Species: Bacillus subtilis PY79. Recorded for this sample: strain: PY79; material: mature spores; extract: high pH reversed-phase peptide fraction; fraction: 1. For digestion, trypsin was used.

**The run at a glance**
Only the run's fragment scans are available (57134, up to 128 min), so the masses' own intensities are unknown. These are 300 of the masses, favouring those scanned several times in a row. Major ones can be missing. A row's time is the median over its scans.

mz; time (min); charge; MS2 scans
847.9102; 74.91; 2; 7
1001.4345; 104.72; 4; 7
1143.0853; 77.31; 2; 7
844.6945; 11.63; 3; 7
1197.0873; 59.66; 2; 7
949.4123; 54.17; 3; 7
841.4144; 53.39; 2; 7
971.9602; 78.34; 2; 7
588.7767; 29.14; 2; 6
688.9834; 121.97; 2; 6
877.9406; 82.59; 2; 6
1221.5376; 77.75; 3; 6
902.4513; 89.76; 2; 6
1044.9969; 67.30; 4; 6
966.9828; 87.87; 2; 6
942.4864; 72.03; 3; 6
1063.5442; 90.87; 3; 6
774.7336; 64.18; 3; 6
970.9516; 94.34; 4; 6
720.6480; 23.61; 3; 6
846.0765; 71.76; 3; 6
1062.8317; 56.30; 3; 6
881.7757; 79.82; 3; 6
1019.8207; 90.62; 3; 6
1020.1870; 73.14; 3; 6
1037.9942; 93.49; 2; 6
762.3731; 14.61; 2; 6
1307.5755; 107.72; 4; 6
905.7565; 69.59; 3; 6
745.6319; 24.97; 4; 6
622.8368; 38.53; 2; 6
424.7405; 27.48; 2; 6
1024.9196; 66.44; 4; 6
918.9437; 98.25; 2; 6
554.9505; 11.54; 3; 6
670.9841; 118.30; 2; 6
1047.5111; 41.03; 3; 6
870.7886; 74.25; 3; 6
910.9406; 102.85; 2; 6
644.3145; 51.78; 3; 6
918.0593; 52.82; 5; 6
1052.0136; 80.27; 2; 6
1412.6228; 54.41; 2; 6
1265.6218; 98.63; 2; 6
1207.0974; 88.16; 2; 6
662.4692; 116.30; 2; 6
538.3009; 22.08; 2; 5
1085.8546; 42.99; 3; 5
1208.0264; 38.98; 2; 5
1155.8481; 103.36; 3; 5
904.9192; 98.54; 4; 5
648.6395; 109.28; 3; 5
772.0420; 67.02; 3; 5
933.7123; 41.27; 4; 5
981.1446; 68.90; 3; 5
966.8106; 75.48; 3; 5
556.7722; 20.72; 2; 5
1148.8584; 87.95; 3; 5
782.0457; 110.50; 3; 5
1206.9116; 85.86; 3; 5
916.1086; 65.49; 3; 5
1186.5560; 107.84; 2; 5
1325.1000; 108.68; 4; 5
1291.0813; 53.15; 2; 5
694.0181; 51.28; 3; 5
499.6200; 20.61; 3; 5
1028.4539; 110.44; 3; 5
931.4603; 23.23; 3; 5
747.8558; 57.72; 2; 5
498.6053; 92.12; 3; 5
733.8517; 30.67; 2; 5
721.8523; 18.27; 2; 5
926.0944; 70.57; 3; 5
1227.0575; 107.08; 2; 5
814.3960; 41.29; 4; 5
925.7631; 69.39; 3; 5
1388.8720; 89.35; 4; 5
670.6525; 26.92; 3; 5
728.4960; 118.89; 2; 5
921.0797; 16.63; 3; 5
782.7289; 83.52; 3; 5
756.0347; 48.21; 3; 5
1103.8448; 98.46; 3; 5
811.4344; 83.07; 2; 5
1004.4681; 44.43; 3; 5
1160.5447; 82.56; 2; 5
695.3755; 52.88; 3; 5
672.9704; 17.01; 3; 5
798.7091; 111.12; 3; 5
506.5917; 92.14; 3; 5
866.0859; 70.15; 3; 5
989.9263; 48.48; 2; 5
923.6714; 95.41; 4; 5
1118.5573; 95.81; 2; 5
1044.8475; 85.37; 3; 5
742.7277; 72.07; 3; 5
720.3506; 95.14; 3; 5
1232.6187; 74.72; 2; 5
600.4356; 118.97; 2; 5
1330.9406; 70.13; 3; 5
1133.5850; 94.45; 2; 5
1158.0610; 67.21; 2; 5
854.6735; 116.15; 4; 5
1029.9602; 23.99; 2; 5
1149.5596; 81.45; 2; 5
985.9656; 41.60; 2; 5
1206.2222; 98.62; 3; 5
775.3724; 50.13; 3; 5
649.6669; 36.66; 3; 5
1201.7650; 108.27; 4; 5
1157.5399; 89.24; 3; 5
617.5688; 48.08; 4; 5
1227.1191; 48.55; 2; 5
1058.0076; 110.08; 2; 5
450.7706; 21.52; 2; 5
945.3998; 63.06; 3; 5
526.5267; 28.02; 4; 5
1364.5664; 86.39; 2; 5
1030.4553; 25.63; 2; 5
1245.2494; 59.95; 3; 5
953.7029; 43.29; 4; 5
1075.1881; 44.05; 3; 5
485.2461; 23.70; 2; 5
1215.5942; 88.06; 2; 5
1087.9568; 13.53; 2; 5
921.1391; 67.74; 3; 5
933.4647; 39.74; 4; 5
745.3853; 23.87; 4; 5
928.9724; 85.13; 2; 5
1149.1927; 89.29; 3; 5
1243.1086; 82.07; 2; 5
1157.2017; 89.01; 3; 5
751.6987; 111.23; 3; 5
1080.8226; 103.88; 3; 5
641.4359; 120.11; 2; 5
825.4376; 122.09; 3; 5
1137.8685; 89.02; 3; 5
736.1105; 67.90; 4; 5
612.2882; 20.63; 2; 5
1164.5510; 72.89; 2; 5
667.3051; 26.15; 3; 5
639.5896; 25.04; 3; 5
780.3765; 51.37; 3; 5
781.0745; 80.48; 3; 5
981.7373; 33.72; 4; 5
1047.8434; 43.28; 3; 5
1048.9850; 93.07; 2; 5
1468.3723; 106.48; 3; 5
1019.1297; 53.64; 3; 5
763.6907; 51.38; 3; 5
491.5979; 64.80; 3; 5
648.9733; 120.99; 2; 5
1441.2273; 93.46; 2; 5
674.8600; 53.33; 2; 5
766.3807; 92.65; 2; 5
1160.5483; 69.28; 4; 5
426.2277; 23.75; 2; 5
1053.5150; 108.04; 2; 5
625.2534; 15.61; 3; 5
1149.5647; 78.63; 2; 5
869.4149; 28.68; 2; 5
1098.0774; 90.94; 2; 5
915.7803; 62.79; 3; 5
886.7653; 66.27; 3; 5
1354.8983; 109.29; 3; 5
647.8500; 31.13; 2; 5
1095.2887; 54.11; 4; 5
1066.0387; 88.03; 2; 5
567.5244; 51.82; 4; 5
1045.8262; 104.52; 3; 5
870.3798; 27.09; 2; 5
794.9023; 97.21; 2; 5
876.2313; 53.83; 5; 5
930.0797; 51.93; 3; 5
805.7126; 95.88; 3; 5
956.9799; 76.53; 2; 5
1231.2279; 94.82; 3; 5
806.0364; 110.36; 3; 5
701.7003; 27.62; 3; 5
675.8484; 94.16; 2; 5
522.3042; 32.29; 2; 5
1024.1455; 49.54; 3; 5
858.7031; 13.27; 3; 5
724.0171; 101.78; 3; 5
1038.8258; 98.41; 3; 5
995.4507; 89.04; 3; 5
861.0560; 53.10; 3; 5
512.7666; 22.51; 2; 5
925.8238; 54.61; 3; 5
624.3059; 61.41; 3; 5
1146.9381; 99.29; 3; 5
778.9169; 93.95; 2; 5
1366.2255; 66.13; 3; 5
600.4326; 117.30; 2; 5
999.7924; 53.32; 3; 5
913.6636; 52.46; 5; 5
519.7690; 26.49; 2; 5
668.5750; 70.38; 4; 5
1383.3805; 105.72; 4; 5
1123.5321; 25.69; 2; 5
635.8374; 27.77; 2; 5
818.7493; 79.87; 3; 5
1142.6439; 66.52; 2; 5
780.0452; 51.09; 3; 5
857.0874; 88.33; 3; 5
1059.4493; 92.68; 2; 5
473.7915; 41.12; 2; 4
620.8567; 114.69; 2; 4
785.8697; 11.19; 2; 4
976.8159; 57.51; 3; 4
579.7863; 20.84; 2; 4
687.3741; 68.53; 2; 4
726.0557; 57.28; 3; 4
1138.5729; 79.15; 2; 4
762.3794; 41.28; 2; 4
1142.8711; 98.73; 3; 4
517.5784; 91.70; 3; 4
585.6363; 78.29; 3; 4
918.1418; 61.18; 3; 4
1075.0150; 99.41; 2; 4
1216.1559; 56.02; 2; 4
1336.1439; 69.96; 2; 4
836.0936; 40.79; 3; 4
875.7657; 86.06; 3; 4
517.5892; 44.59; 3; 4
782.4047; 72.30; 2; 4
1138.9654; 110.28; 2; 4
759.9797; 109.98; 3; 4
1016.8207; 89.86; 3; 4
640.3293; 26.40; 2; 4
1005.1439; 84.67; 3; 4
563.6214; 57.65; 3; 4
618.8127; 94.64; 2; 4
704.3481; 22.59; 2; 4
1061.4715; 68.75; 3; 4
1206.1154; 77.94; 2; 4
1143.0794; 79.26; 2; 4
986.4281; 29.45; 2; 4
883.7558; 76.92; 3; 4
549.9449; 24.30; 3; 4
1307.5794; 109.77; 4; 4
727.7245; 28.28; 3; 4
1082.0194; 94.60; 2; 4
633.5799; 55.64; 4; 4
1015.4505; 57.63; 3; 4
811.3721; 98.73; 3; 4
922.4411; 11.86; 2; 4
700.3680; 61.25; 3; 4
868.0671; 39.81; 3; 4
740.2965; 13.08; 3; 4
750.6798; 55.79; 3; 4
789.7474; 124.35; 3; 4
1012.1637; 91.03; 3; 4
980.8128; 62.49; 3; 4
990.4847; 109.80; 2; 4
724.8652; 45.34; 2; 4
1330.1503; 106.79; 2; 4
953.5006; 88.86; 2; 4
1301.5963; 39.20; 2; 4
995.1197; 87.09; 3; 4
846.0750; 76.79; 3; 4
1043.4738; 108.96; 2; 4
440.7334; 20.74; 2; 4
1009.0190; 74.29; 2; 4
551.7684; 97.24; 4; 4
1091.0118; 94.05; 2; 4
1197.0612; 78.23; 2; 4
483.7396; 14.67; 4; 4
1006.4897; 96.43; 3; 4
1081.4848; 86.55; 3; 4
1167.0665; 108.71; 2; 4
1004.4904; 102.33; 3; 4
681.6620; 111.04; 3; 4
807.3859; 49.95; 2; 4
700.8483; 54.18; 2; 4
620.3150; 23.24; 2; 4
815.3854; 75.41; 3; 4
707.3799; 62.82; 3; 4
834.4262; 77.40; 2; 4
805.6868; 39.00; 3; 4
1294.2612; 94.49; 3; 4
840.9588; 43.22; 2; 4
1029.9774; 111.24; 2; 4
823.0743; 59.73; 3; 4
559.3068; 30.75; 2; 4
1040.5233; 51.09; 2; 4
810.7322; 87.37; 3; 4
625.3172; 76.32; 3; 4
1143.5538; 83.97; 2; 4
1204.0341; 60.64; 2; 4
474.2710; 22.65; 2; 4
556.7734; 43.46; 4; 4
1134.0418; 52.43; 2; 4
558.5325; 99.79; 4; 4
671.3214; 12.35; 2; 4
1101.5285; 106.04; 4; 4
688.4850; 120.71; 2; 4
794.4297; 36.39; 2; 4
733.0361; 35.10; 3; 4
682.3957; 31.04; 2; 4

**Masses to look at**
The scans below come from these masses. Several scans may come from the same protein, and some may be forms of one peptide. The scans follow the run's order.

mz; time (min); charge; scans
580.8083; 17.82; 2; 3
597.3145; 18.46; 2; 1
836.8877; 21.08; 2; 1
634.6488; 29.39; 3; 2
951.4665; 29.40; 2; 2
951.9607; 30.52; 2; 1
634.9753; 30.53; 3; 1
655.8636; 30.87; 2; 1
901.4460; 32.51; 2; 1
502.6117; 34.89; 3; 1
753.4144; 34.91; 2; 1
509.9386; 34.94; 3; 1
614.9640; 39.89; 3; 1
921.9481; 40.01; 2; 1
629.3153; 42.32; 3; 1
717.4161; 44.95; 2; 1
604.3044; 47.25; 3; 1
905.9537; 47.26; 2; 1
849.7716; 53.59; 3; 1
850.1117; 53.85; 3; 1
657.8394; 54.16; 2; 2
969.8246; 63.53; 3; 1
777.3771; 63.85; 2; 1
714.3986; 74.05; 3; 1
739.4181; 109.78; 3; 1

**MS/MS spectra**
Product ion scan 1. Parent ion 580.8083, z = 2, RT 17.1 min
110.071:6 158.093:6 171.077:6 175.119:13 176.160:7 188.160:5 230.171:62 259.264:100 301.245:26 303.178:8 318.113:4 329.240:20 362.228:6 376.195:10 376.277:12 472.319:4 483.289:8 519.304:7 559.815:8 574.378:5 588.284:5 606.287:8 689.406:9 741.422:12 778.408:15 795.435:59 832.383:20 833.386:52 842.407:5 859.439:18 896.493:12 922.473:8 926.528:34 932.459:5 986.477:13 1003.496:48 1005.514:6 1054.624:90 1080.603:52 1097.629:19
Hits: {"[TMT6plex]-VPETESGGR": "90%"}
Protein: Peptide chain release factor 1 (prfA, P45872)
Explained peaks:
| m/z | ion |
|---|---|
| 175.119 | y1 |
| 376.195 | y4 |
| 606.287 | y6 |
| 832.383 | y8 |
| 329.240 | b1 |
| 158.093 | y1-NH3 |
| 301.245 | a1 |
| 230.171 | cleaved tag |

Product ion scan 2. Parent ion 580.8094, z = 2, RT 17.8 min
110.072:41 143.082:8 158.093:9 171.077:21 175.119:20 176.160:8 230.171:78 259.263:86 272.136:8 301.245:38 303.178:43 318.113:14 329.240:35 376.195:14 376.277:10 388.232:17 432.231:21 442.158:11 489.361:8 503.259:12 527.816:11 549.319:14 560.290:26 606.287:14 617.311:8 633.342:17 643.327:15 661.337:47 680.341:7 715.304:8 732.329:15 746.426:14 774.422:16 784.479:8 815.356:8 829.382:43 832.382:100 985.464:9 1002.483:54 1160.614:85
Same precursor as scan 1. Recurring here: scan 1's b1, y1, y4, y6 and y8.
Hits: {"[TMT6plex]-VPETESGGR": "99%"}
Protein: Peptide chain release factor 1 (prfA, P45872)
Explained peaks:
| m/z | ion |
|---|---|
| 175.119 | y1 |
| 376.195 | y4 |
| 606.287 | y6 |
| 832.382 | y8 |
| 329.240 | b1 |
| 158.093 | y1-NH3 |
| 272.136 | y3-NH3 |
| 815.356 | y8-NH3 |
| 301.245 | a1 |
| 1160.614 | precursor |
| 230.171 | cleaved tag |

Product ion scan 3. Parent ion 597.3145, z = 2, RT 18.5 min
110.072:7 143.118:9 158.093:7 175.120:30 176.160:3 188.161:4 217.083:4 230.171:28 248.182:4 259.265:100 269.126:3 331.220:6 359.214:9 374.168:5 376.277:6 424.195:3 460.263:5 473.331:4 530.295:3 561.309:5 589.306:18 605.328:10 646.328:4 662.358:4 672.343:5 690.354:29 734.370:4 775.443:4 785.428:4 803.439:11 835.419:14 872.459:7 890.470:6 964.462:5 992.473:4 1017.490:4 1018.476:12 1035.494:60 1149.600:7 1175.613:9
Hits: {"[TMT6plex]-ETETLSER": "99%"}
Protein: Peptide chain release factor 1 (prfA, P45872)
Explained peaks:
| m/z | ion |
|---|---|
| 175.120 | y1 |
| 605.328 | y5 |
| 734.370 | y6 |
| 835.419 | y7 |
| 359.214 | b1 |
| 460.263 | b2 |
| 589.306 | b3 |
| 690.354 | b4 |
| 803.439 | b5 |
| 890.470 | b6 |
| 158.093 | y1-NH3 |
| 374.168 | y3-NH3 |
| 672.343 | b4-H2O |
| 785.428 | b5-H2O |
| 872.459 | b6-H2O |
| 331.220 | a1 |
| 561.309 | a3 |
| 662.358 | a4 |
| 775.443 | a5 |
| 230.171 | cleaved tag |

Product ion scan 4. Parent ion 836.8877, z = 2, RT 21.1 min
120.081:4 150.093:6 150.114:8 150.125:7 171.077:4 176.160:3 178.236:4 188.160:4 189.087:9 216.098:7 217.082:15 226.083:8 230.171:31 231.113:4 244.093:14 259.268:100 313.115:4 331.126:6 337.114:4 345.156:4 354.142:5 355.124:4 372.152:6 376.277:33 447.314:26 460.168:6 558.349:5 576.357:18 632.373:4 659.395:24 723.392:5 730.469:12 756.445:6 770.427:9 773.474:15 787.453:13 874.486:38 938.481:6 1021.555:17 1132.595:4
Hits: {"SENEQFSQM[Oxidation]EAK[TMT6plex]": "99%"}
Protein: Uncharacterized protein YutG (yutG, O32124)
Explained peaks:
| m/z | ion |
|---|---|
| 376.277 | y1 |
| 447.314 | y2 |
| 576.357 | y3 |
| 723.392 | y4 |
| 938.481 | y6 |
| 217.082 | b2 |
| 331.126 | b3 |
| 460.168 | b4 |
| 558.349 | y3-H2O |
| 659.395 | y4-CH4SO |
| 787.453 | y5-CH4SO |
| 874.486 | y6-CH4SO |
| 1021.555 | y7-CH4SO |
| 313.115 | b3-H2O |
| 189.087 | a2 |
| 354.142 | internal NEQ-H2O |
| 372.152 | internal NEQ |
| 120.081 | immonium F |
| 230.171 | cleaved tag |

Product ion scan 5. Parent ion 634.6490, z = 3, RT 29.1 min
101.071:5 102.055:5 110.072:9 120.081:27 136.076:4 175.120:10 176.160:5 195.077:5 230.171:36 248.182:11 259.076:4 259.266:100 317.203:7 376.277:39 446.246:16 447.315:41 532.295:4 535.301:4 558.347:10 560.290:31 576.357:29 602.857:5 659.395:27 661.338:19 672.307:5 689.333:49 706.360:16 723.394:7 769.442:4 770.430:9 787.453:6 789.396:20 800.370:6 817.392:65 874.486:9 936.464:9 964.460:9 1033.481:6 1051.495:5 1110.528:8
Compared with scan 4, the neutral mass is about 229.16 Da heavier. Recurring here: scan 4's y1, y2, y3 and y4. Moved by the same mass: scan 4's b2 to 446.246, b3 to 560.290, b4 to 689.333.
Hits: {"[TMT6plex]-SENEQFSQM[Oxidation]EAK[TMT6plex]": "99%"}
Protein: Uncharacterized protein YutG (yutG, O32124)
Explained peaks:
| m/z | ion |
|---|---|
| 376.277 | y1 |
| 447.315 | y2 |
| 576.357 | y3 |
| 723.394 | y4 |
| 317.203 | b1 |
| 446.246 | b2 |
| 560.290 | b3 |
| 689.333 | b4 |
| 817.392 | b5 |
| 964.460 | b6 |
| 1051.495 | b7 |
| 558.347 | y3-H2O |
| 659.395 | y4-CH4SO |
| 706.360 | y4-NH3 |
| 787.453 | y5-CH4SO |
| 874.486 | y6-CH4SO |
| 672.307 | b4-NH3 |
| 800.370 | b5-NH3 |
| 1033.481 | b7-H2O |
| 532.295 | a3 |
| 661.338 | a4 |
| 789.396 | a5 |
| 936.464 | a6 |
| 101.071 | immonium Q |
| 102.055 | immonium E |
| 120.081 | immonium F |
| 230.171 | cleaved tag |

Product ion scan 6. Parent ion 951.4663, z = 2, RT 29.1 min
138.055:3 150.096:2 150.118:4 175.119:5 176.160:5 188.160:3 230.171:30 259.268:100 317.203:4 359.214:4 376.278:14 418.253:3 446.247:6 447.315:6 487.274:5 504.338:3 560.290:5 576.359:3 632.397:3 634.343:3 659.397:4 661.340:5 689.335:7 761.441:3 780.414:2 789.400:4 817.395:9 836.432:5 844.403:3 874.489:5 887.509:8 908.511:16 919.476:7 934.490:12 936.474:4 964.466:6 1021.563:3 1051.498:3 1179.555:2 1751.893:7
The same neutral mass as scan 5, in a different charge state and at about the same time. Shared peaks include scan 5's b3, b4, b5, b6, b7, y1, y2 and y3.
Hits: {"[TMT6plex]-SENEQFSQM[Oxidation]EAK[TMT6plex]": "99%"}
Protein: Uncharacterized protein YutG (yutG, O32124)
Explained peaks:
| m/z | ion |
|---|---|
| 376.278 | y1 |
| 447.315 | y2 |
| 576.359 | y3 |
| 317.203 | b1 |
| 446.247 | b2 |
| 560.290 | b3 |
| 689.335 | b4 |
| 817.395 | b5 |
| 964.466 | b6 |
| 1051.498 | b7 |
| 1179.555 | b8 |
| 659.397 | y4-CH4SO |
| 874.489 | y6-CH4SO |
| 1021.563 | y7-CH4SO |
| 418.253 | a2 |
| 661.340 | a4 |
| 789.400 | a5 |
| 919.476 | precursor-CH4SO++ |
| 230.171 | cleaved tag |

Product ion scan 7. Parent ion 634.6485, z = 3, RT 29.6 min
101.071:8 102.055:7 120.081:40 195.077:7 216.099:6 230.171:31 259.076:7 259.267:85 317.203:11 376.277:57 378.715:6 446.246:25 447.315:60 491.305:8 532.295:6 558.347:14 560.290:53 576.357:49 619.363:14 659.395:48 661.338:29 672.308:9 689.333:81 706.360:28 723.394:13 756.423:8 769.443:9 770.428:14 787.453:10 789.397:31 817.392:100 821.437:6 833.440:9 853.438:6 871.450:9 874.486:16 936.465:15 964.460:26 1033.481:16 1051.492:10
The same precursor as scan 5. Recurring here: scan 5's b4, b5, b6, b7, y1, y2, y3 and y4.
Hits: {"[TMT6plex]-SENEQFSQM[Oxidation]EAK[TMT6plex]": "99%"}
Protein: Uncharacterized protein YutG (yutG, O32124)
Explained peaks:
| m/z | ion |
|---|---|
| 376.277 | y1 |
| 447.315 | y2 |
| 576.357 | y3 |
| 723.394 | y4 |
| 317.203 | b1 |
| 446.246 | b2 |
| 560.290 | b3 |
| 689.333 | b4 |
| 817.392 | b5 |
| 964.460 | b6 |
| 1051.492 | b7 |
| 558.347 | y3-H2O |
| 659.395 | y4-CH4SO |
| 706.360 | y4-NH3 |
| 787.453 | y5-CH4SO |
| 833.440 | y5-H2O |
| 874.486 | y6-CH4SO |
| 672.308 | b4-NH3 |
| 1033.481 | b7-H2O |
| 532.295 | a3 |
| 661.338 | a4 |
| 789.397 | a5 |
| 936.465 | a6 |
| 216.099 | internal SQ |
| 101.071 | immonium Q |
| 102.055 | immonium E |
| 120.081 | immonium F |
| 230.171 | cleaved tag |

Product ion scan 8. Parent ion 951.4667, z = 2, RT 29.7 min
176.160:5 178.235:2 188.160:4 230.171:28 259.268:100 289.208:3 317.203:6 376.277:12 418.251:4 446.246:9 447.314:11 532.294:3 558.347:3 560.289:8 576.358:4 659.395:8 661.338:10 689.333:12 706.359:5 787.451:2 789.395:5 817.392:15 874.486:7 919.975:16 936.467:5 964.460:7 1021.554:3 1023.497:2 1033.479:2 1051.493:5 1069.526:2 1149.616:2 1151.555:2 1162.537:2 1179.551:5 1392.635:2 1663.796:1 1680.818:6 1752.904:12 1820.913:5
Same precursor as scan 6. Shared peaks include scan 6's b4, b5, b6, b7, b8, y1, y2 and y3.
Hits: {"[TMT6plex]-SENEQFSQM[Oxidation]EAK[TMT6plex]": "99%"}
Protein: Uncharacterized protein YutG (yutG, O32124)
Explained peaks:
| m/z | ion |
|---|---|
| 376.277 | y1 |
| 447.314 | y2 |
| 576.358 | y3 |
| 317.203 | b1 |
| 446.246 | b2 |
| 560.289 | b3 |
| 689.333 | b4 |
| 817.392 | b5 |
| 964.460 | b6 |
| 1051.493 | b7 |
| 1179.551 | b8 |
| 558.347 | y3-H2O |
| 659.395 | y4-CH4SO |
| 706.359 | y4-NH3 |
| 787.451 | y5-CH4SO |
| 874.486 | y6-CH4SO |
| 1021.554 | y7-CH4SO |
| 1149.616 | y8-CH4SO |
| 1033.479 | b7-H2O |
| 289.208 | a1 |
| 418.251 | a2 |
| 532.294 | a3 |
| 661.338 | a4 |
| 789.395 | a5 |
| 936.467 | a6 |
| 1023.497 | a7 |
| 1151.555 | a8 |
| 230.171 | cleaved tag |

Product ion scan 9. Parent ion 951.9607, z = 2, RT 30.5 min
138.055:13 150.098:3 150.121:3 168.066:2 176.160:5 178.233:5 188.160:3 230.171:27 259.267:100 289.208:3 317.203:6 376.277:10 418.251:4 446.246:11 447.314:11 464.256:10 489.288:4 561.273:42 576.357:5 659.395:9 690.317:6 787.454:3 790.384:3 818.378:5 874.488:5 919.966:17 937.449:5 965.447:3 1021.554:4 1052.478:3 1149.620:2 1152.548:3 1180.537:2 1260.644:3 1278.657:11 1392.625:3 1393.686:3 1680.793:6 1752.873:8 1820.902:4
Relative to scan 5, this peptide measures about 0.98 Da heavier. The peaks in common include scan 5's b1, b2, y1, y2 and y3. Shifted by that mass: that scan's b3 to 561.273, b4 to 690.317, b5 to 818.378, b6 to 965.447, b7 to 1052.478.
Hits: {"[TMT6plex]-SEN[Deamidated]EQFSQM[Oxidation]EAK[TMT6plex]": "99%"}
Protein: Uncharacterized protein YutG (yutG, O32124)
Explained peaks:
| m/z | ion |
|---|---|
| 376.277 | y1 |
| 447.314 | y2 |
| 576.357 | y3 |
| 317.203 | b1 |
| 446.246 | b2 |
| 561.273 | b3 |
| 690.317 | b4 |
| 818.378 | b5 |
| 965.447 | b6 |
| 1052.478 | b7 |
| 1180.537 | b8 |
| 659.395 | y4-CH4SO |
| 787.454 | y5-CH4SO |
| 874.488 | y6-CH4SO |
| 1021.554 | y7-CH4SO |
| 1149.620 | y8-CH4SO |
| 1278.657 | y9-CH4SO |
| 1393.686 | y10-CH4SO |
| 1392.625 | b10-CH4SO |
| 289.208 | a1 |
| 418.251 | a2 |
| 790.384 | a5 |
| 937.449 | a6 |
| 1152.548 | a8 |
| 919.966 | precursor-CH4SO++ |
| 230.171 | cleaved tag |

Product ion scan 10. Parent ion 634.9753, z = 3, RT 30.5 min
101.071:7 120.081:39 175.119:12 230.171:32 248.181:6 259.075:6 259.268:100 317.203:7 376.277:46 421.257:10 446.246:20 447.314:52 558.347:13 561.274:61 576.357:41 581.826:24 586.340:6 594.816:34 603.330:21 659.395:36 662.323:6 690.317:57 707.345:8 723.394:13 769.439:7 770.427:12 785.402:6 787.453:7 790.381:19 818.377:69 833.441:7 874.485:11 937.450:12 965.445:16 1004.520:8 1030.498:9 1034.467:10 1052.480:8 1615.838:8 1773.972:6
Same neutral mass as scan 9, at another charge and at about the same time. Shared peaks include scan 9's b3, b4, b5, b6, b7, y1, y2 and y3.
Hits: {"[TMT6plex]-SEN[Deamidated]EQFSQM[Oxidation]EAK[TMT6plex]": "99%"}
Protein: Uncharacterized protein YutG (yutG, O32124)
Explained peaks:
| m/z | ion |
|---|---|
| 376.277 | y1 |
| 447.314 | y2 |
| 576.357 | y3 |
| 723.394 | y4 |
| 317.203 | b1 |
| 446.246 | b2 |
| 561.274 | b3 |
| 690.317 | b4 |
| 818.377 | b5 |
| 965.445 | b6 |
| 1052.480 | b7 |
| 558.347 | y3-H2O |
| 659.395 | y4-CH4SO |
| 787.453 | y5-CH4SO |
| 833.441 | y5-H2O |
| 874.485 | y6-CH4SO |
| 1034.467 | b7-H2O |
| 662.323 | a4 |
| 790.381 | a5 |
| 937.450 | a6 |
| 101.071 | immonium Q |
| 120.081 | immonium F |
| 230.171 | cleaved tag |

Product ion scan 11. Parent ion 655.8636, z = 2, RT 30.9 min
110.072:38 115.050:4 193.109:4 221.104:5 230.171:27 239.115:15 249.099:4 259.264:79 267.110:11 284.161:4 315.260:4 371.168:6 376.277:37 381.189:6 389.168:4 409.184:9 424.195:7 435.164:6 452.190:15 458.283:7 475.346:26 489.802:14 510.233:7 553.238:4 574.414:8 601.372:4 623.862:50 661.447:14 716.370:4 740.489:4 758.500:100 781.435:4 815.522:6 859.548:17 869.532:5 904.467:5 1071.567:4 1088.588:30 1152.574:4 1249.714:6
Hits: {"[TMT6plex]-IDEEAM[Oxidation]K[TMT6plex] picked at isotope +1": "25%", "none of these": "75%"}
Protein: UPF0702 transmembrane protein YrbG (yrbG, O32050), if the peptide is right
Explained peaks:
| m/z | ion |
|---|---|
| 376.277 | y1 |
| 458.283 | b2 |
| 716.370 | b4 |
| 315.260 | a1 |
| 230.171 | cleaved tag |

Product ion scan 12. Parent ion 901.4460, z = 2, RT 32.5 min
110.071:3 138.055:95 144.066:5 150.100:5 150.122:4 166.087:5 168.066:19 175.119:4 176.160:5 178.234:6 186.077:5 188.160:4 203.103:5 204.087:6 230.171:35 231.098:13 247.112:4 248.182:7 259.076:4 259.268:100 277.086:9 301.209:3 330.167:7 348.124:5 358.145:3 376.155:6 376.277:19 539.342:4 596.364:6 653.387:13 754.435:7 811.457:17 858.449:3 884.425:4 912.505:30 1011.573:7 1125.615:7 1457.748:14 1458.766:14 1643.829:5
Hits: {"TEVM[Oxidation]EANVTGTGGYK[TMT6plex]": "99%"}
Protein: Peptide chain release factor 1 (prfA, P45872)
Explained peaks:
| m/z | ion |
|---|---|
| 376.277 | y1 |
| 539.342 | y2 |
| 596.364 | y3 |
| 653.387 | y4 |
| 754.435 | y5 |
| 811.457 | y6 |
| 912.505 | y7 |
| 1011.573 | y8 |
| 1125.615 | y9 |
| 231.098 | b2 |
| 330.167 | b3 |
| 203.103 | a2 |
| 348.124 | internal M[Oxidation]EA |
| 358.145 | internal EVM[Oxidation]-H2O |
| 376.155 | internal EVM[Oxidation] |
| 230.171 | cleaved tag |

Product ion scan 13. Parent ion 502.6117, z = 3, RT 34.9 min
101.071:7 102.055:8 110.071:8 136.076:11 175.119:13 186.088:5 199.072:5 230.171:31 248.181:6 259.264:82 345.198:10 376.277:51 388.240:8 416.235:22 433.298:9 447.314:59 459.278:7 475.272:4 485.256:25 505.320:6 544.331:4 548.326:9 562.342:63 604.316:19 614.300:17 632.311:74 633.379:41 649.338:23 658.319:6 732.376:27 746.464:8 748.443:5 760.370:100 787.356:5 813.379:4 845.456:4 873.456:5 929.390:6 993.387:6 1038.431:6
Hits: {"[TMT6plex]-DASEQLADAK[TMT6plex]": "99%"}
Protein: Peptide chain release factor 1 (prfA, P45872)
Explained peaks:
| m/z | ion |
|---|---|
| 376.277 | y1 |
| 447.314 | y2 |
| 562.342 | y3 |
| 633.379 | y4 |
| 746.464 | y5 |
| 345.198 | b1 |
| 416.235 | b2 |
| 632.311 | b4 |
| 760.370 | b5 |
| 873.456 | b6 |
| 544.331 | y3-H2O |
| 485.256 | b3-H2O |
| 614.300 | b4-H2O |
| 388.240 | a2 |
| 475.272 | a3 |
| 604.316 | a4 |
| 732.376 | a5 |
| 845.456 | a6 |
| 101.071 | immonium Q |
| 102.055 | immonium E |
| 230.171 | cleaved tag |

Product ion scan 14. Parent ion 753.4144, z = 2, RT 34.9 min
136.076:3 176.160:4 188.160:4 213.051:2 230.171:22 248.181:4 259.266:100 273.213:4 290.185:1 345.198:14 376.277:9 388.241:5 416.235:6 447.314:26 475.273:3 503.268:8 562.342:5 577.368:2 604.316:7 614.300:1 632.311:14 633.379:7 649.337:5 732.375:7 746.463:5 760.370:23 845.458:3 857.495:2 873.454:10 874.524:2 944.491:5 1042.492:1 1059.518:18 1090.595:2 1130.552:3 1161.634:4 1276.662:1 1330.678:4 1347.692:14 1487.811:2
The same neutral mass as scan 13, in a different charge state and at about the same time. The peaks in common include that scan's b4, b5, b6, y1, y2, y3, y4 and y5.
Hits: {"[TMT6plex]-DASEQLADAK[TMT6plex]": "99%"}
Protein: Peptide chain release factor 1 (prfA, P45872)
Explained peaks:
| m/z | ion |
|---|---|
| 376.277 | y1 |
| 447.314 | y2 |
| 562.342 | y3 |
| 633.379 | y4 |
| 746.463 | y5 |
| 874.524 | y6 |
| 1090.595 | y8 |
| 1161.634 | y9 |
| 345.198 | b1 |
| 416.235 | b2 |
| 503.268 | b3 |
| 632.311 | b4 |
| 760.370 | b5 |
| 873.454 | b6 |
| 944.491 | b7 |
| 1059.518 | b8 |
| 1130.552 | b9 |
| 857.495 | y6-NH3 |
| 614.300 | b4-H2O |
| 1042.492 | b8-NH3 |
| 388.241 | a2 |
| 475.273 | a3 |
| 604.316 | a4 |
| 732.375 | a5 |
| 845.458 | a6 |
| 230.171 | cleaved tag |

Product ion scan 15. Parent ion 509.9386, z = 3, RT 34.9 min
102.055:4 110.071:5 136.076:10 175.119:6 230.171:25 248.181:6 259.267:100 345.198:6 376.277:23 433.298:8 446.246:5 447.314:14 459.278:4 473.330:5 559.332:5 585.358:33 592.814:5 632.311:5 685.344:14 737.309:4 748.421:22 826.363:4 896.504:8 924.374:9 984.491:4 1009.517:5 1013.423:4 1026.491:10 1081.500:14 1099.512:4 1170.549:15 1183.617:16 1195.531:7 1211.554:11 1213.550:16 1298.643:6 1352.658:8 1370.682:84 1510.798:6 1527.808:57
Hits: {"[TMT6plex]-DASEQLADAK[TMT6plex] and a sodium ion in place of a proton (+21.982 Da), position not fixed by the fragments": "40%", "none of these": "60%"}
Protein: Peptide chain release factor 1 (prfA, P45872), if the peptide is right
Explained peaks:
| m/z | ion |
|---|---|
| 376.277 | y1 |
| 447.314 | y2 |
| 896.504 | y6 |
| 1183.617 | y9 |
| 345.198 | b1 |
| 632.311 | b4 |
| 1081.500 | b8 |
| 1527.808 | precursor |
| 102.055 | immonium E |
| 230.171 | cleaved tag |

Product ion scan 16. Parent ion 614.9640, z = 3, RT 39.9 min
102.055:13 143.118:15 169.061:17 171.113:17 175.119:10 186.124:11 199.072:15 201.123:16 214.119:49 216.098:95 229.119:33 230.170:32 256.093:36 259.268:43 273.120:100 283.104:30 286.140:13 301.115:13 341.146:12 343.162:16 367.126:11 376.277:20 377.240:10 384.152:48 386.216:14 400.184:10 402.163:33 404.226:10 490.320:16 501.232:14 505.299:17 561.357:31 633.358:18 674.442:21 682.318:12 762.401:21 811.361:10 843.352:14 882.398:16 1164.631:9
Hits: {"[TMT6plex]-FQQEAQAEYDQTR": "99%"}
Protein: Peptide chain release factor 1 (prfA, P45872)
Explained peaks:
| m/z | ion |
|---|---|
| 175.119 | y1 |
| 404.226 | y3 |
| 682.318 | y5 |
| 811.361 | y6 |
| 882.398 | y7 |
| 377.240 | b1 |
| 505.299 | b2 |
| 633.358 | b3 |
| 762.401 | b4 |
| 386.216 | y3-H2O |
| 102.055 | immonium E |
| 230.170 | cleaved tag |

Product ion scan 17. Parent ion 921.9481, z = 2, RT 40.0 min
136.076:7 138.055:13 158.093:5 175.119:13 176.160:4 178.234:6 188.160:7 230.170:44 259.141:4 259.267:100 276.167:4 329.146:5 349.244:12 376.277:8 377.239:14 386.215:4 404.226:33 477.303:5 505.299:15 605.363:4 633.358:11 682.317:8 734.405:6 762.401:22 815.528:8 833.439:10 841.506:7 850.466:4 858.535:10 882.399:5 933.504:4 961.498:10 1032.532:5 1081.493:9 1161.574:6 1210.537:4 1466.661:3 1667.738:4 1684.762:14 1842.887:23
The same neutral mass as scan 16, in a different charge state and at about the same time. Shared peaks include scan 16's b1, b2, b3, b4, y1, y3, y5 and y7.
Hits: {"[TMT6plex]-FQQEAQAEYDQTR": "99%"}
Protein: Peptide chain release factor 1 (prfA, P45872)
Explained peaks:
| m/z | ion |
|---|---|
| 175.119 | y1 |
| 276.167 | y2 |
| 404.226 | y3 |
| 682.317 | y5 |
| 882.399 | y7 |
| 1081.493 | y9 |
| 1210.537 | y10 |
| 1466.661 | y12 |
| 377.239 | b1 |
| 505.299 | b2 |
| 633.358 | b3 |
| 762.401 | b4 |
| 833.439 | b5 |
| 961.498 | b6 |
| 1032.532 | b7 |
| 1161.574 | b8 |
| 158.093 | y1-NH3 |
| 259.141 | y2-NH3 |
| 386.215 | y3-H2O |
| 349.244 | a1 |
| 477.303 | a2 |
| 605.363 | a3 |
| 734.405 | a4 |
| 933.504 | a6 |
| 1842.887 | precursor |
| 329.146 | internal QEA |
| 136.076 | immonium Y |
| 230.170 | cleaved tag |

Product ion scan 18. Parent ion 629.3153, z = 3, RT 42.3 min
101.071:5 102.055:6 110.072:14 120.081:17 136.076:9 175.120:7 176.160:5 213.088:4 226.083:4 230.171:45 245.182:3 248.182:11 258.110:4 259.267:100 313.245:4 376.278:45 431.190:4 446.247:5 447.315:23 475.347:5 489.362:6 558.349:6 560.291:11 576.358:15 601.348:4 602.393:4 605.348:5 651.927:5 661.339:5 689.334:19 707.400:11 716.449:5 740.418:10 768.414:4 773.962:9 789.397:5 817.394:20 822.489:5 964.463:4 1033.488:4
Relative to scan 6, this peptide measures about 15.99 Da lighter. Recurring here: scan 6's b2, b3, b4, b5, b6, y1, y2 and y3.
Hits: {"[TMT6plex]-SENEQFSQMEAK[TMT6plex]": "99%"}
Protein: Uncharacterized protein YutG (yutG, O32124)
Explained peaks:
| m/z | ion |
|---|---|
| 376.278 | y1 |
| 447.315 | y2 |
| 576.358 | y3 |
| 707.400 | y4 |
| 446.247 | b2 |
| 560.291 | b3 |
| 689.334 | b4 |
| 817.394 | b5 |
| 964.463 | b6 |
| 558.349 | y3-H2O |
| 1033.488 | b7-H2O |
| 661.339 | a4 |
| 789.397 | a5 |
| 101.071 | immonium Q |
| 102.055 | immonium E |
| 120.081 | immonium F |
| 230.171 | cleaved tag |

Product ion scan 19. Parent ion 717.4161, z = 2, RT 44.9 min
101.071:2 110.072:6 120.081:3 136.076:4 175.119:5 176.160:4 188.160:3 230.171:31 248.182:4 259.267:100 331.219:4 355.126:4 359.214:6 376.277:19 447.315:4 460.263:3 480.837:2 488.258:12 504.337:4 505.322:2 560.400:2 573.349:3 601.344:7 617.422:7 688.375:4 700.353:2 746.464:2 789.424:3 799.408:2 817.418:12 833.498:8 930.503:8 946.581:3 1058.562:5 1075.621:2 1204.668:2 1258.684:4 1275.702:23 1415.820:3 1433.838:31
Hits: {"[TMT6plex]-EEISELQK[TMT6plex]": "99%"}
Protein: Peptide chain release factor 1 (prfA, P45872)
Explained peaks:
| m/z | ion |
|---|---|
| 376.277 | y1 |
| 504.337 | y2 |
| 617.422 | y3 |
| 746.464 | y4 |
| 833.498 | y5 |
| 946.581 | y6 |
| 1075.621 | y7 |
| 359.214 | b1 |
| 488.258 | b2 |
| 601.344 | b3 |
| 688.375 | b4 |
| 817.418 | b5 |
| 930.503 | b6 |
| 1058.562 | b7 |
| 799.408 | b5-H2O |
| 331.219 | a1 |
| 460.263 | a2 |
| 573.349 | a3 |
| 789.424 | a5 |
| 1433.838 | precursor |
| 101.071 | immonium Q |
| 230.171 | cleaved tag |

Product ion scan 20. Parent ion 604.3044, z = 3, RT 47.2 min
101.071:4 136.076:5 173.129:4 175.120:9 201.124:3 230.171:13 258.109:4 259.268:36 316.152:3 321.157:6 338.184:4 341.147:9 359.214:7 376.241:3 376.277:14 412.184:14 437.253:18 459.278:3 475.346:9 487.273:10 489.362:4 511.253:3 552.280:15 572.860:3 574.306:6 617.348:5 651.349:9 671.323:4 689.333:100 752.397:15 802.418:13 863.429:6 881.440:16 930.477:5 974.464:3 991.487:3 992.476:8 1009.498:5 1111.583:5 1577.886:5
Hits: {"[TMT6plex]-EQSDIQETVDVYR": "99%"}
Protein: Peptide chain release factor 1 (prfA, P45872)
Explained peaks:
| m/z | ion |
|---|---|
| 175.120 | y1 |
| 338.184 | y2 |
| 437.253 | y3 |
| 552.280 | y4 |
| 651.349 | y5 |
| 752.397 | y6 |
| 881.440 | y7 |
| 1009.498 | y8 |
| 359.214 | b1 |
| 487.273 | b2 |
| 574.306 | b3 |
| 689.333 | b4 |
| 802.418 | b5 |
| 930.477 | b6 |
| 321.157 | y2-NH3 |
| 863.429 | y7-H2O |
| 991.487 | y8-H2O |
| 992.476 | y8-NH3 |
| 671.323 | b4-H2O |
| 459.278 | a2 |
| 173.129 | internal TV-CO |
| 201.124 | internal TV |
| 258.109 | internal QE |
| 316.152 | internal SDI |
| 101.071 | immonium Q |
| 136.076 | immonium Y |
| 230.171 | cleaved tag |

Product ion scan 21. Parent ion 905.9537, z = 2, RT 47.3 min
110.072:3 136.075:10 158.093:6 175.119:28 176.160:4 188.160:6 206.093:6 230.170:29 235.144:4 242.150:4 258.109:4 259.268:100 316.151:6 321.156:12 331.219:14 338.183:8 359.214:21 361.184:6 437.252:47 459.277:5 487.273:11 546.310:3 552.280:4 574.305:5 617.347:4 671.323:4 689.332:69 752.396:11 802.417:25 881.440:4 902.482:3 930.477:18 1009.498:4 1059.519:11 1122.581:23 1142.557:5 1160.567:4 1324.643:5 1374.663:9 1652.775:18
The same neutral mass as scan 20, at another charge and at about the same time. The peaks in common include that scan's b6, y1, y2, y3, y4, y6, y7 and y8.
Hits: {"[TMT6plex]-EQSDIQETVDVYR": "99%"}
Protein: Peptide chain release factor 1 (prfA, P45872)
Explained peaks:
| m/z | ion |
|---|---|
| 175.119 | y1 |
| 338.183 | y2 |
| 437.252 | y3 |
| 552.280 | y4 |
| 752.396 | y6 |
| 881.440 | y7 |
| 1009.498 | y8 |
| 1122.581 | y9 |
| 1324.643 | y11 |
| 359.214 | b1 |
| 487.273 | b2 |
| 574.305 | b3 |
| 689.332 | b4 |
| 802.417 | b5 |
| 930.477 | b6 |
| 1059.519 | b7 |
| 1160.567 | b8 |
| 1374.663 | b10 |
| 158.093 | y1-NH3 |
| 321.156 | y2-NH3 |
| 671.323 | b4-H2O |
| 1142.557 | b8-H2O |
| 331.219 | a1 |
| 459.277 | a2 |
| 546.310 | a3 |
| 902.482 | a6 |
| 242.150 | internal IQ |
| 258.109 | internal QE |
| 316.151 | internal SDI |
| 136.075 | immonium Y |
| 230.170 | cleaved tag |

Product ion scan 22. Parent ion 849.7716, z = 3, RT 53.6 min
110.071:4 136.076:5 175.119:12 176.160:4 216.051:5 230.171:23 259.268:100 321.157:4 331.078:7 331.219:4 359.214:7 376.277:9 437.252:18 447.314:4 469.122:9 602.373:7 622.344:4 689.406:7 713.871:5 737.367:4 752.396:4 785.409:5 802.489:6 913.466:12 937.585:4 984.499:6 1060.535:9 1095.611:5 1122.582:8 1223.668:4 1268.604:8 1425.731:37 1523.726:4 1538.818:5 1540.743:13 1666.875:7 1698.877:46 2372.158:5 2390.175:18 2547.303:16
Against scan 21, this peptide measures about 736.40 Da heavier. Shared peaks include scan 21's b1, y1, y3, y6 and y9. Moved by the same mass: scan 21's b2 to 1223.668 (b6 here), b4 to 1425.731 (b8 here), b5 to 1538.818 (b9 here), b6 to 1666.875 (b10 here).
Hits: {"[TMT6plex]-EYSK[TMT6plex]EQSDIQETVDVYR": "99%"}
Protein: Peptide chain release factor 1 (prfA, P45872)
Explained peaks:
| m/z | ion |
|---|---|
| 175.119 | y1 |
| 437.252 | y3 |
| 752.396 | y6 |
| 1122.582 | y9 |
| 359.214 | b1 |
| 1095.611 | b5 |
| 1223.668 | b6 |
| 1425.731 | b8 |
| 1538.818 | b9 |
| 1666.875 | b10 |
| 321.157 | y2-NH3 |
| 331.219 | a1 |
| 2547.303 | precursor |
| 136.076 | immonium Y |
| 230.171 | cleaved tag |

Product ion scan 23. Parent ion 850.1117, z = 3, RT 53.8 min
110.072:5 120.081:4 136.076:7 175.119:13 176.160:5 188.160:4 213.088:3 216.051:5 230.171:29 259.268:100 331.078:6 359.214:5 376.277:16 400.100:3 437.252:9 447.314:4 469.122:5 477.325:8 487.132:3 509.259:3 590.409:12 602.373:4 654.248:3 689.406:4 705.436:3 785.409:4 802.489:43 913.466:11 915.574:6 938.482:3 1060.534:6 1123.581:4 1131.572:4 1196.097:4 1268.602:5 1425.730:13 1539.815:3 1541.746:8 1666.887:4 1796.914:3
Hits: {"[TMT6plex]-EYSK[TMT6plex]EQSDIQETVDVYR picked at isotope +1": "60%", "none of these": "40%"}
Protein: Peptide chain release factor 1 (prfA, P45872), if the peptide is right
Explained peaks:
| m/z | ion |
|---|---|
| 175.119 | y1 |
| 437.252 | y3 |
| 359.214 | b1 |
| 1425.730 | b8 |
| 1666.887 | b10 |
| 136.076 | immonium Y |
| 230.171 | cleaved tag |

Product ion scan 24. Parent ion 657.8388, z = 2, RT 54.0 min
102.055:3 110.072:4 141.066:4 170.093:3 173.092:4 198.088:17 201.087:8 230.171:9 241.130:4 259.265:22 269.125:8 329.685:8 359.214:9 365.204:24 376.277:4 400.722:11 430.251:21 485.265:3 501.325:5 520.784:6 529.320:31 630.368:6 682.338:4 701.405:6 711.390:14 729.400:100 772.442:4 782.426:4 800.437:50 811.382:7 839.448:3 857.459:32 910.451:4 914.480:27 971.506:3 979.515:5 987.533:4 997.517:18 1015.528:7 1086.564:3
Hits: unidentified

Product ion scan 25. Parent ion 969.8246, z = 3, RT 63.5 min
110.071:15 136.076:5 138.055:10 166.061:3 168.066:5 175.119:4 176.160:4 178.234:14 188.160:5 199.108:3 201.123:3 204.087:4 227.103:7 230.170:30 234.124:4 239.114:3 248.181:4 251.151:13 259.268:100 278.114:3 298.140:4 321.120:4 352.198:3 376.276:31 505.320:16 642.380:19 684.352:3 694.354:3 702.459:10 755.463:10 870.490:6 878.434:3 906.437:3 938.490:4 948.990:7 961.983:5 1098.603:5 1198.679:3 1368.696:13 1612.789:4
Hits: {"IHTSTATVAC[Carbamidomethyl]LPEAEEVEVDIHEK[TMT6plex]": "90%"}
Protein: Peptide chain release factor 1 (prfA, P45872)
Explained peaks:
| m/z | ion |
|---|---|
| 376.276 | y1 |
| 505.320 | y2 |
| 642.380 | y3 |
| 755.463 | y4 |
| 870.490 | y5 |
| 1098.603 | y7 |
| 251.151 | b2 |
| 352.198 | b3 |
| 694.354 | b7-H2O |
| 298.140 | internal PEA |
| 110.071 | immonium H |
| 230.170 | cleaved tag |

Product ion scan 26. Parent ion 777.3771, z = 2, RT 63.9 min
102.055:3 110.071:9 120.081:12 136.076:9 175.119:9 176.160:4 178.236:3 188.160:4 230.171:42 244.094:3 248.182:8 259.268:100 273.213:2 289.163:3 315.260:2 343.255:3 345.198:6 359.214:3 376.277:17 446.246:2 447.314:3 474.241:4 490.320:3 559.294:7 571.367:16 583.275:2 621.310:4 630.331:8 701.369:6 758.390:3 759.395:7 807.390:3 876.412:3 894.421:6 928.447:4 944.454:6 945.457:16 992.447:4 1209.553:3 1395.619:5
Hits: {"[TMT6plex]-DEFWSLEENR": "99%"}
Protein: Homocysteine S-methyltransferase YbgG (ybgG, O31463)
Explained peaks:
| m/z | ion |
|---|---|
| 175.119 | y1 |
| 289.163 | y2 |
| 1209.553 | y9 |
| 345.198 | b1 |
| 474.241 | b2 |
| 621.310 | b3 |
| 807.390 | b4 |
| 894.421 | b5 |
| 876.412 | b5-H2O |
| 446.246 | a2 |
| 102.055 | immonium E |
| 120.081 | immonium F |
| 230.171 | cleaved tag |

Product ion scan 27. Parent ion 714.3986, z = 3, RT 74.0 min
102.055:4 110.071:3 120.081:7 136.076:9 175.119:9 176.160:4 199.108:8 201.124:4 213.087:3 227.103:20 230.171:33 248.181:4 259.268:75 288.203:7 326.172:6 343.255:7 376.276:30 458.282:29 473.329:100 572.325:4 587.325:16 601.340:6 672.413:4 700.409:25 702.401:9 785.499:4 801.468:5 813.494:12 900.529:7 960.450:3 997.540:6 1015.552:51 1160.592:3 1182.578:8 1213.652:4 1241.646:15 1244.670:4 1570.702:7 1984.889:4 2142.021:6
Hits: {"[TMT6plex]-LN[Deamidated]ELLSDPEVVNDPK[TMT6plex]": "99%"}
Protein: Peptide chain release factor 1 (prfA, P45872)
Explained peaks:
| m/z | ion |
|---|---|
| 376.276 | y1 |
| 473.329 | y2 |
| 702.401 | y4 |
| 801.468 | y5 |
| 343.255 | b1 |
| 458.282 | b2 |
| 587.325 | b3 |
| 700.409 | b4 |
| 813.494 | b5 |
| 900.529 | b6 |
| 1015.552 | b7 |
| 1241.646 | b9 |
| 997.540 | b7-H2O |
| 672.413 | a4 |
| 785.499 | a5 |
| 1213.652 | a9 |
| 199.108 | internal PE-CO |
| 201.124 | internal LS |
| 213.087 | internal DP |
| 227.103 | internal PE |
| 326.172 | internal PEV |
| 102.055 | immonium E |
| 230.171 | cleaved tag |

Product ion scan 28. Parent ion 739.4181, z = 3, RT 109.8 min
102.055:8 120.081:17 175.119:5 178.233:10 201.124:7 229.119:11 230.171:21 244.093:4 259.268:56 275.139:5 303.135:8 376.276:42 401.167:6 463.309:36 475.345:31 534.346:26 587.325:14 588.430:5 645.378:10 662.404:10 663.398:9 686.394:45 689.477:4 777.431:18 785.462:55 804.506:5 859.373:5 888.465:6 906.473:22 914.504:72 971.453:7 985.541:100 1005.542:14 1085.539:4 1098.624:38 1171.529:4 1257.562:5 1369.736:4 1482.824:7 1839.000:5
Hits: {"[TMT6plex]-LDEVVEALIVEDQASK[TMT6plex]": "99%"}
Protein: Peptide chain release factor 1 (prfA, P45872)
Explained peaks:
| m/z | ion |
|---|---|
| 376.276 | y1 |
| 463.309 | y2 |
| 534.346 | y3 |
| 662.404 | y4 |
| 777.431 | y5 |
| 906.473 | y6 |
| 1005.542 | y7 |
| 587.325 | b3 |
| 686.394 | b4 |
| 785.462 | b5 |
| 914.504 | b6 |
| 985.541 | b7 |
| 1098.624 | b8 |
| 645.378 | y4-NH3 |
| 888.465 | y6-H2O |
| 201.124 | internal EV-CO |
| 229.119 | internal EV |
| 244.093 | internal DQ |
| 102.055 | immonium E |
| 230.171 | cleaved tag |

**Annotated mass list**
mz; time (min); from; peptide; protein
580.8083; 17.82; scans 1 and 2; [TMT6plex]-VPETESGGR; prfA
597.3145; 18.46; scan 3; [TMT6plex]-ETETLSER; prfA
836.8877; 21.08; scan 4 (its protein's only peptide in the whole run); SENEQFSQM[Oxidation]EAK[TMT6plex]; yutG (rests on one peptide)
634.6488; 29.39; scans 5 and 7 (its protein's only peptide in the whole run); [TMT6plex]-SENEQFSQM[Oxidation]EAK[TMT6plex]; yutG (rests on one peptide)
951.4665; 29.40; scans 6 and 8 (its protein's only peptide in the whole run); [TMT6plex]-SENEQFSQM[Oxidation]EAK[TMT6plex]; yutG (rests on one peptide)
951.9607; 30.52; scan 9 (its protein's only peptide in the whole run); [TMT6plex]-SEN[Deamidated]EQFSQM[Oxidation]EAK[TMT6plex]; yutG (rests on one peptide)
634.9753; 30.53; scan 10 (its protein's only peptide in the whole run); [TMT6plex]-SEN[Deamidated]EQFSQM[Oxidation]EAK[TMT6plex]; yutG (rests on one peptide)
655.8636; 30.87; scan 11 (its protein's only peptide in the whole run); [TMT6plex]-IDEEAM[Oxidation]K[TMT6plex] picked at isotope +1 (only a guess); yrbG, if the peptide is right (rests on one peptide)
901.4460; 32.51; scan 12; TEVM[Oxidation]EANVTGTGGYK[TMT6plex]; prfA
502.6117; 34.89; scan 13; [TMT6plex]-DASEQLADAK[TMT6plex]; prfA
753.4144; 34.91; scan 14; [TMT6plex]-DASEQLADAK[TMT6plex]; prfA
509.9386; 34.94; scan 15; [TMT6plex]-DASEQLADAK[TMT6plex] with a sodium ion in place of a proton (+21.982 Da) (unlocalised) (only a guess); prfA, if the peptide is right
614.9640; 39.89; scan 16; [TMT6plex]-FQQEAQAEYDQTR; prfA
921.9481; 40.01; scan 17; [TMT6plex]-FQQEAQAEYDQTR; prfA
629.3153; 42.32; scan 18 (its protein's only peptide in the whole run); [TMT6plex]-SENEQFSQMEAK[TMT6plex]; yutG (rests on one peptide)
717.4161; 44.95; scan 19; [TMT6plex]-EEISELQK[TMT6plex]; prfA
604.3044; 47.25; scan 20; [TMT6plex]-EQSDIQETVDVYR; prfA
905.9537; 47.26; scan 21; [TMT6plex]-EQSDIQETVDVYR; prfA
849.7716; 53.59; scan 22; [TMT6plex]-EYSK[TMT6plex]EQSDIQETVDVYR; prfA
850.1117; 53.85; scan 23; [TMT6plex]-EYSK[TMT6plex]EQSDIQETVDVYR picked at isotope +1 (uncertain); prfA, if the peptide is right
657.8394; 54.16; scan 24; not assigned; -
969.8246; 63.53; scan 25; IHTSTATVAC[Carbamidomethyl]LPEAEEVEVDIHEK[TMT6plex]; prfA
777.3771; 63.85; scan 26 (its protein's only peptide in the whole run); [TMT6plex]-DEFWSLEENR; ybgG (rests on one peptide)
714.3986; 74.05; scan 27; [TMT6plex]-LN[Deamidated]ELLSDPEVVNDPK[TMT6plex]; prfA
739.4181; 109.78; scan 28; [TMT6plex]-LDEVVEALIVEDQASK[TMT6plex]; prfA

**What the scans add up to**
- Scans 1, 2, 3, 12, 13, 14, 16, 17, 19, 20, 21, 22, 25, 27 and 28: 11 peptides of Peptide chain release factor 1 (prfA, P45872). These scans cover residues 15-29, 33-49, 53-62, 79-94, 145-159, 186-218, 280-292 and 335-350 of its 356 residues. Scans 15 and 23 may belong here too.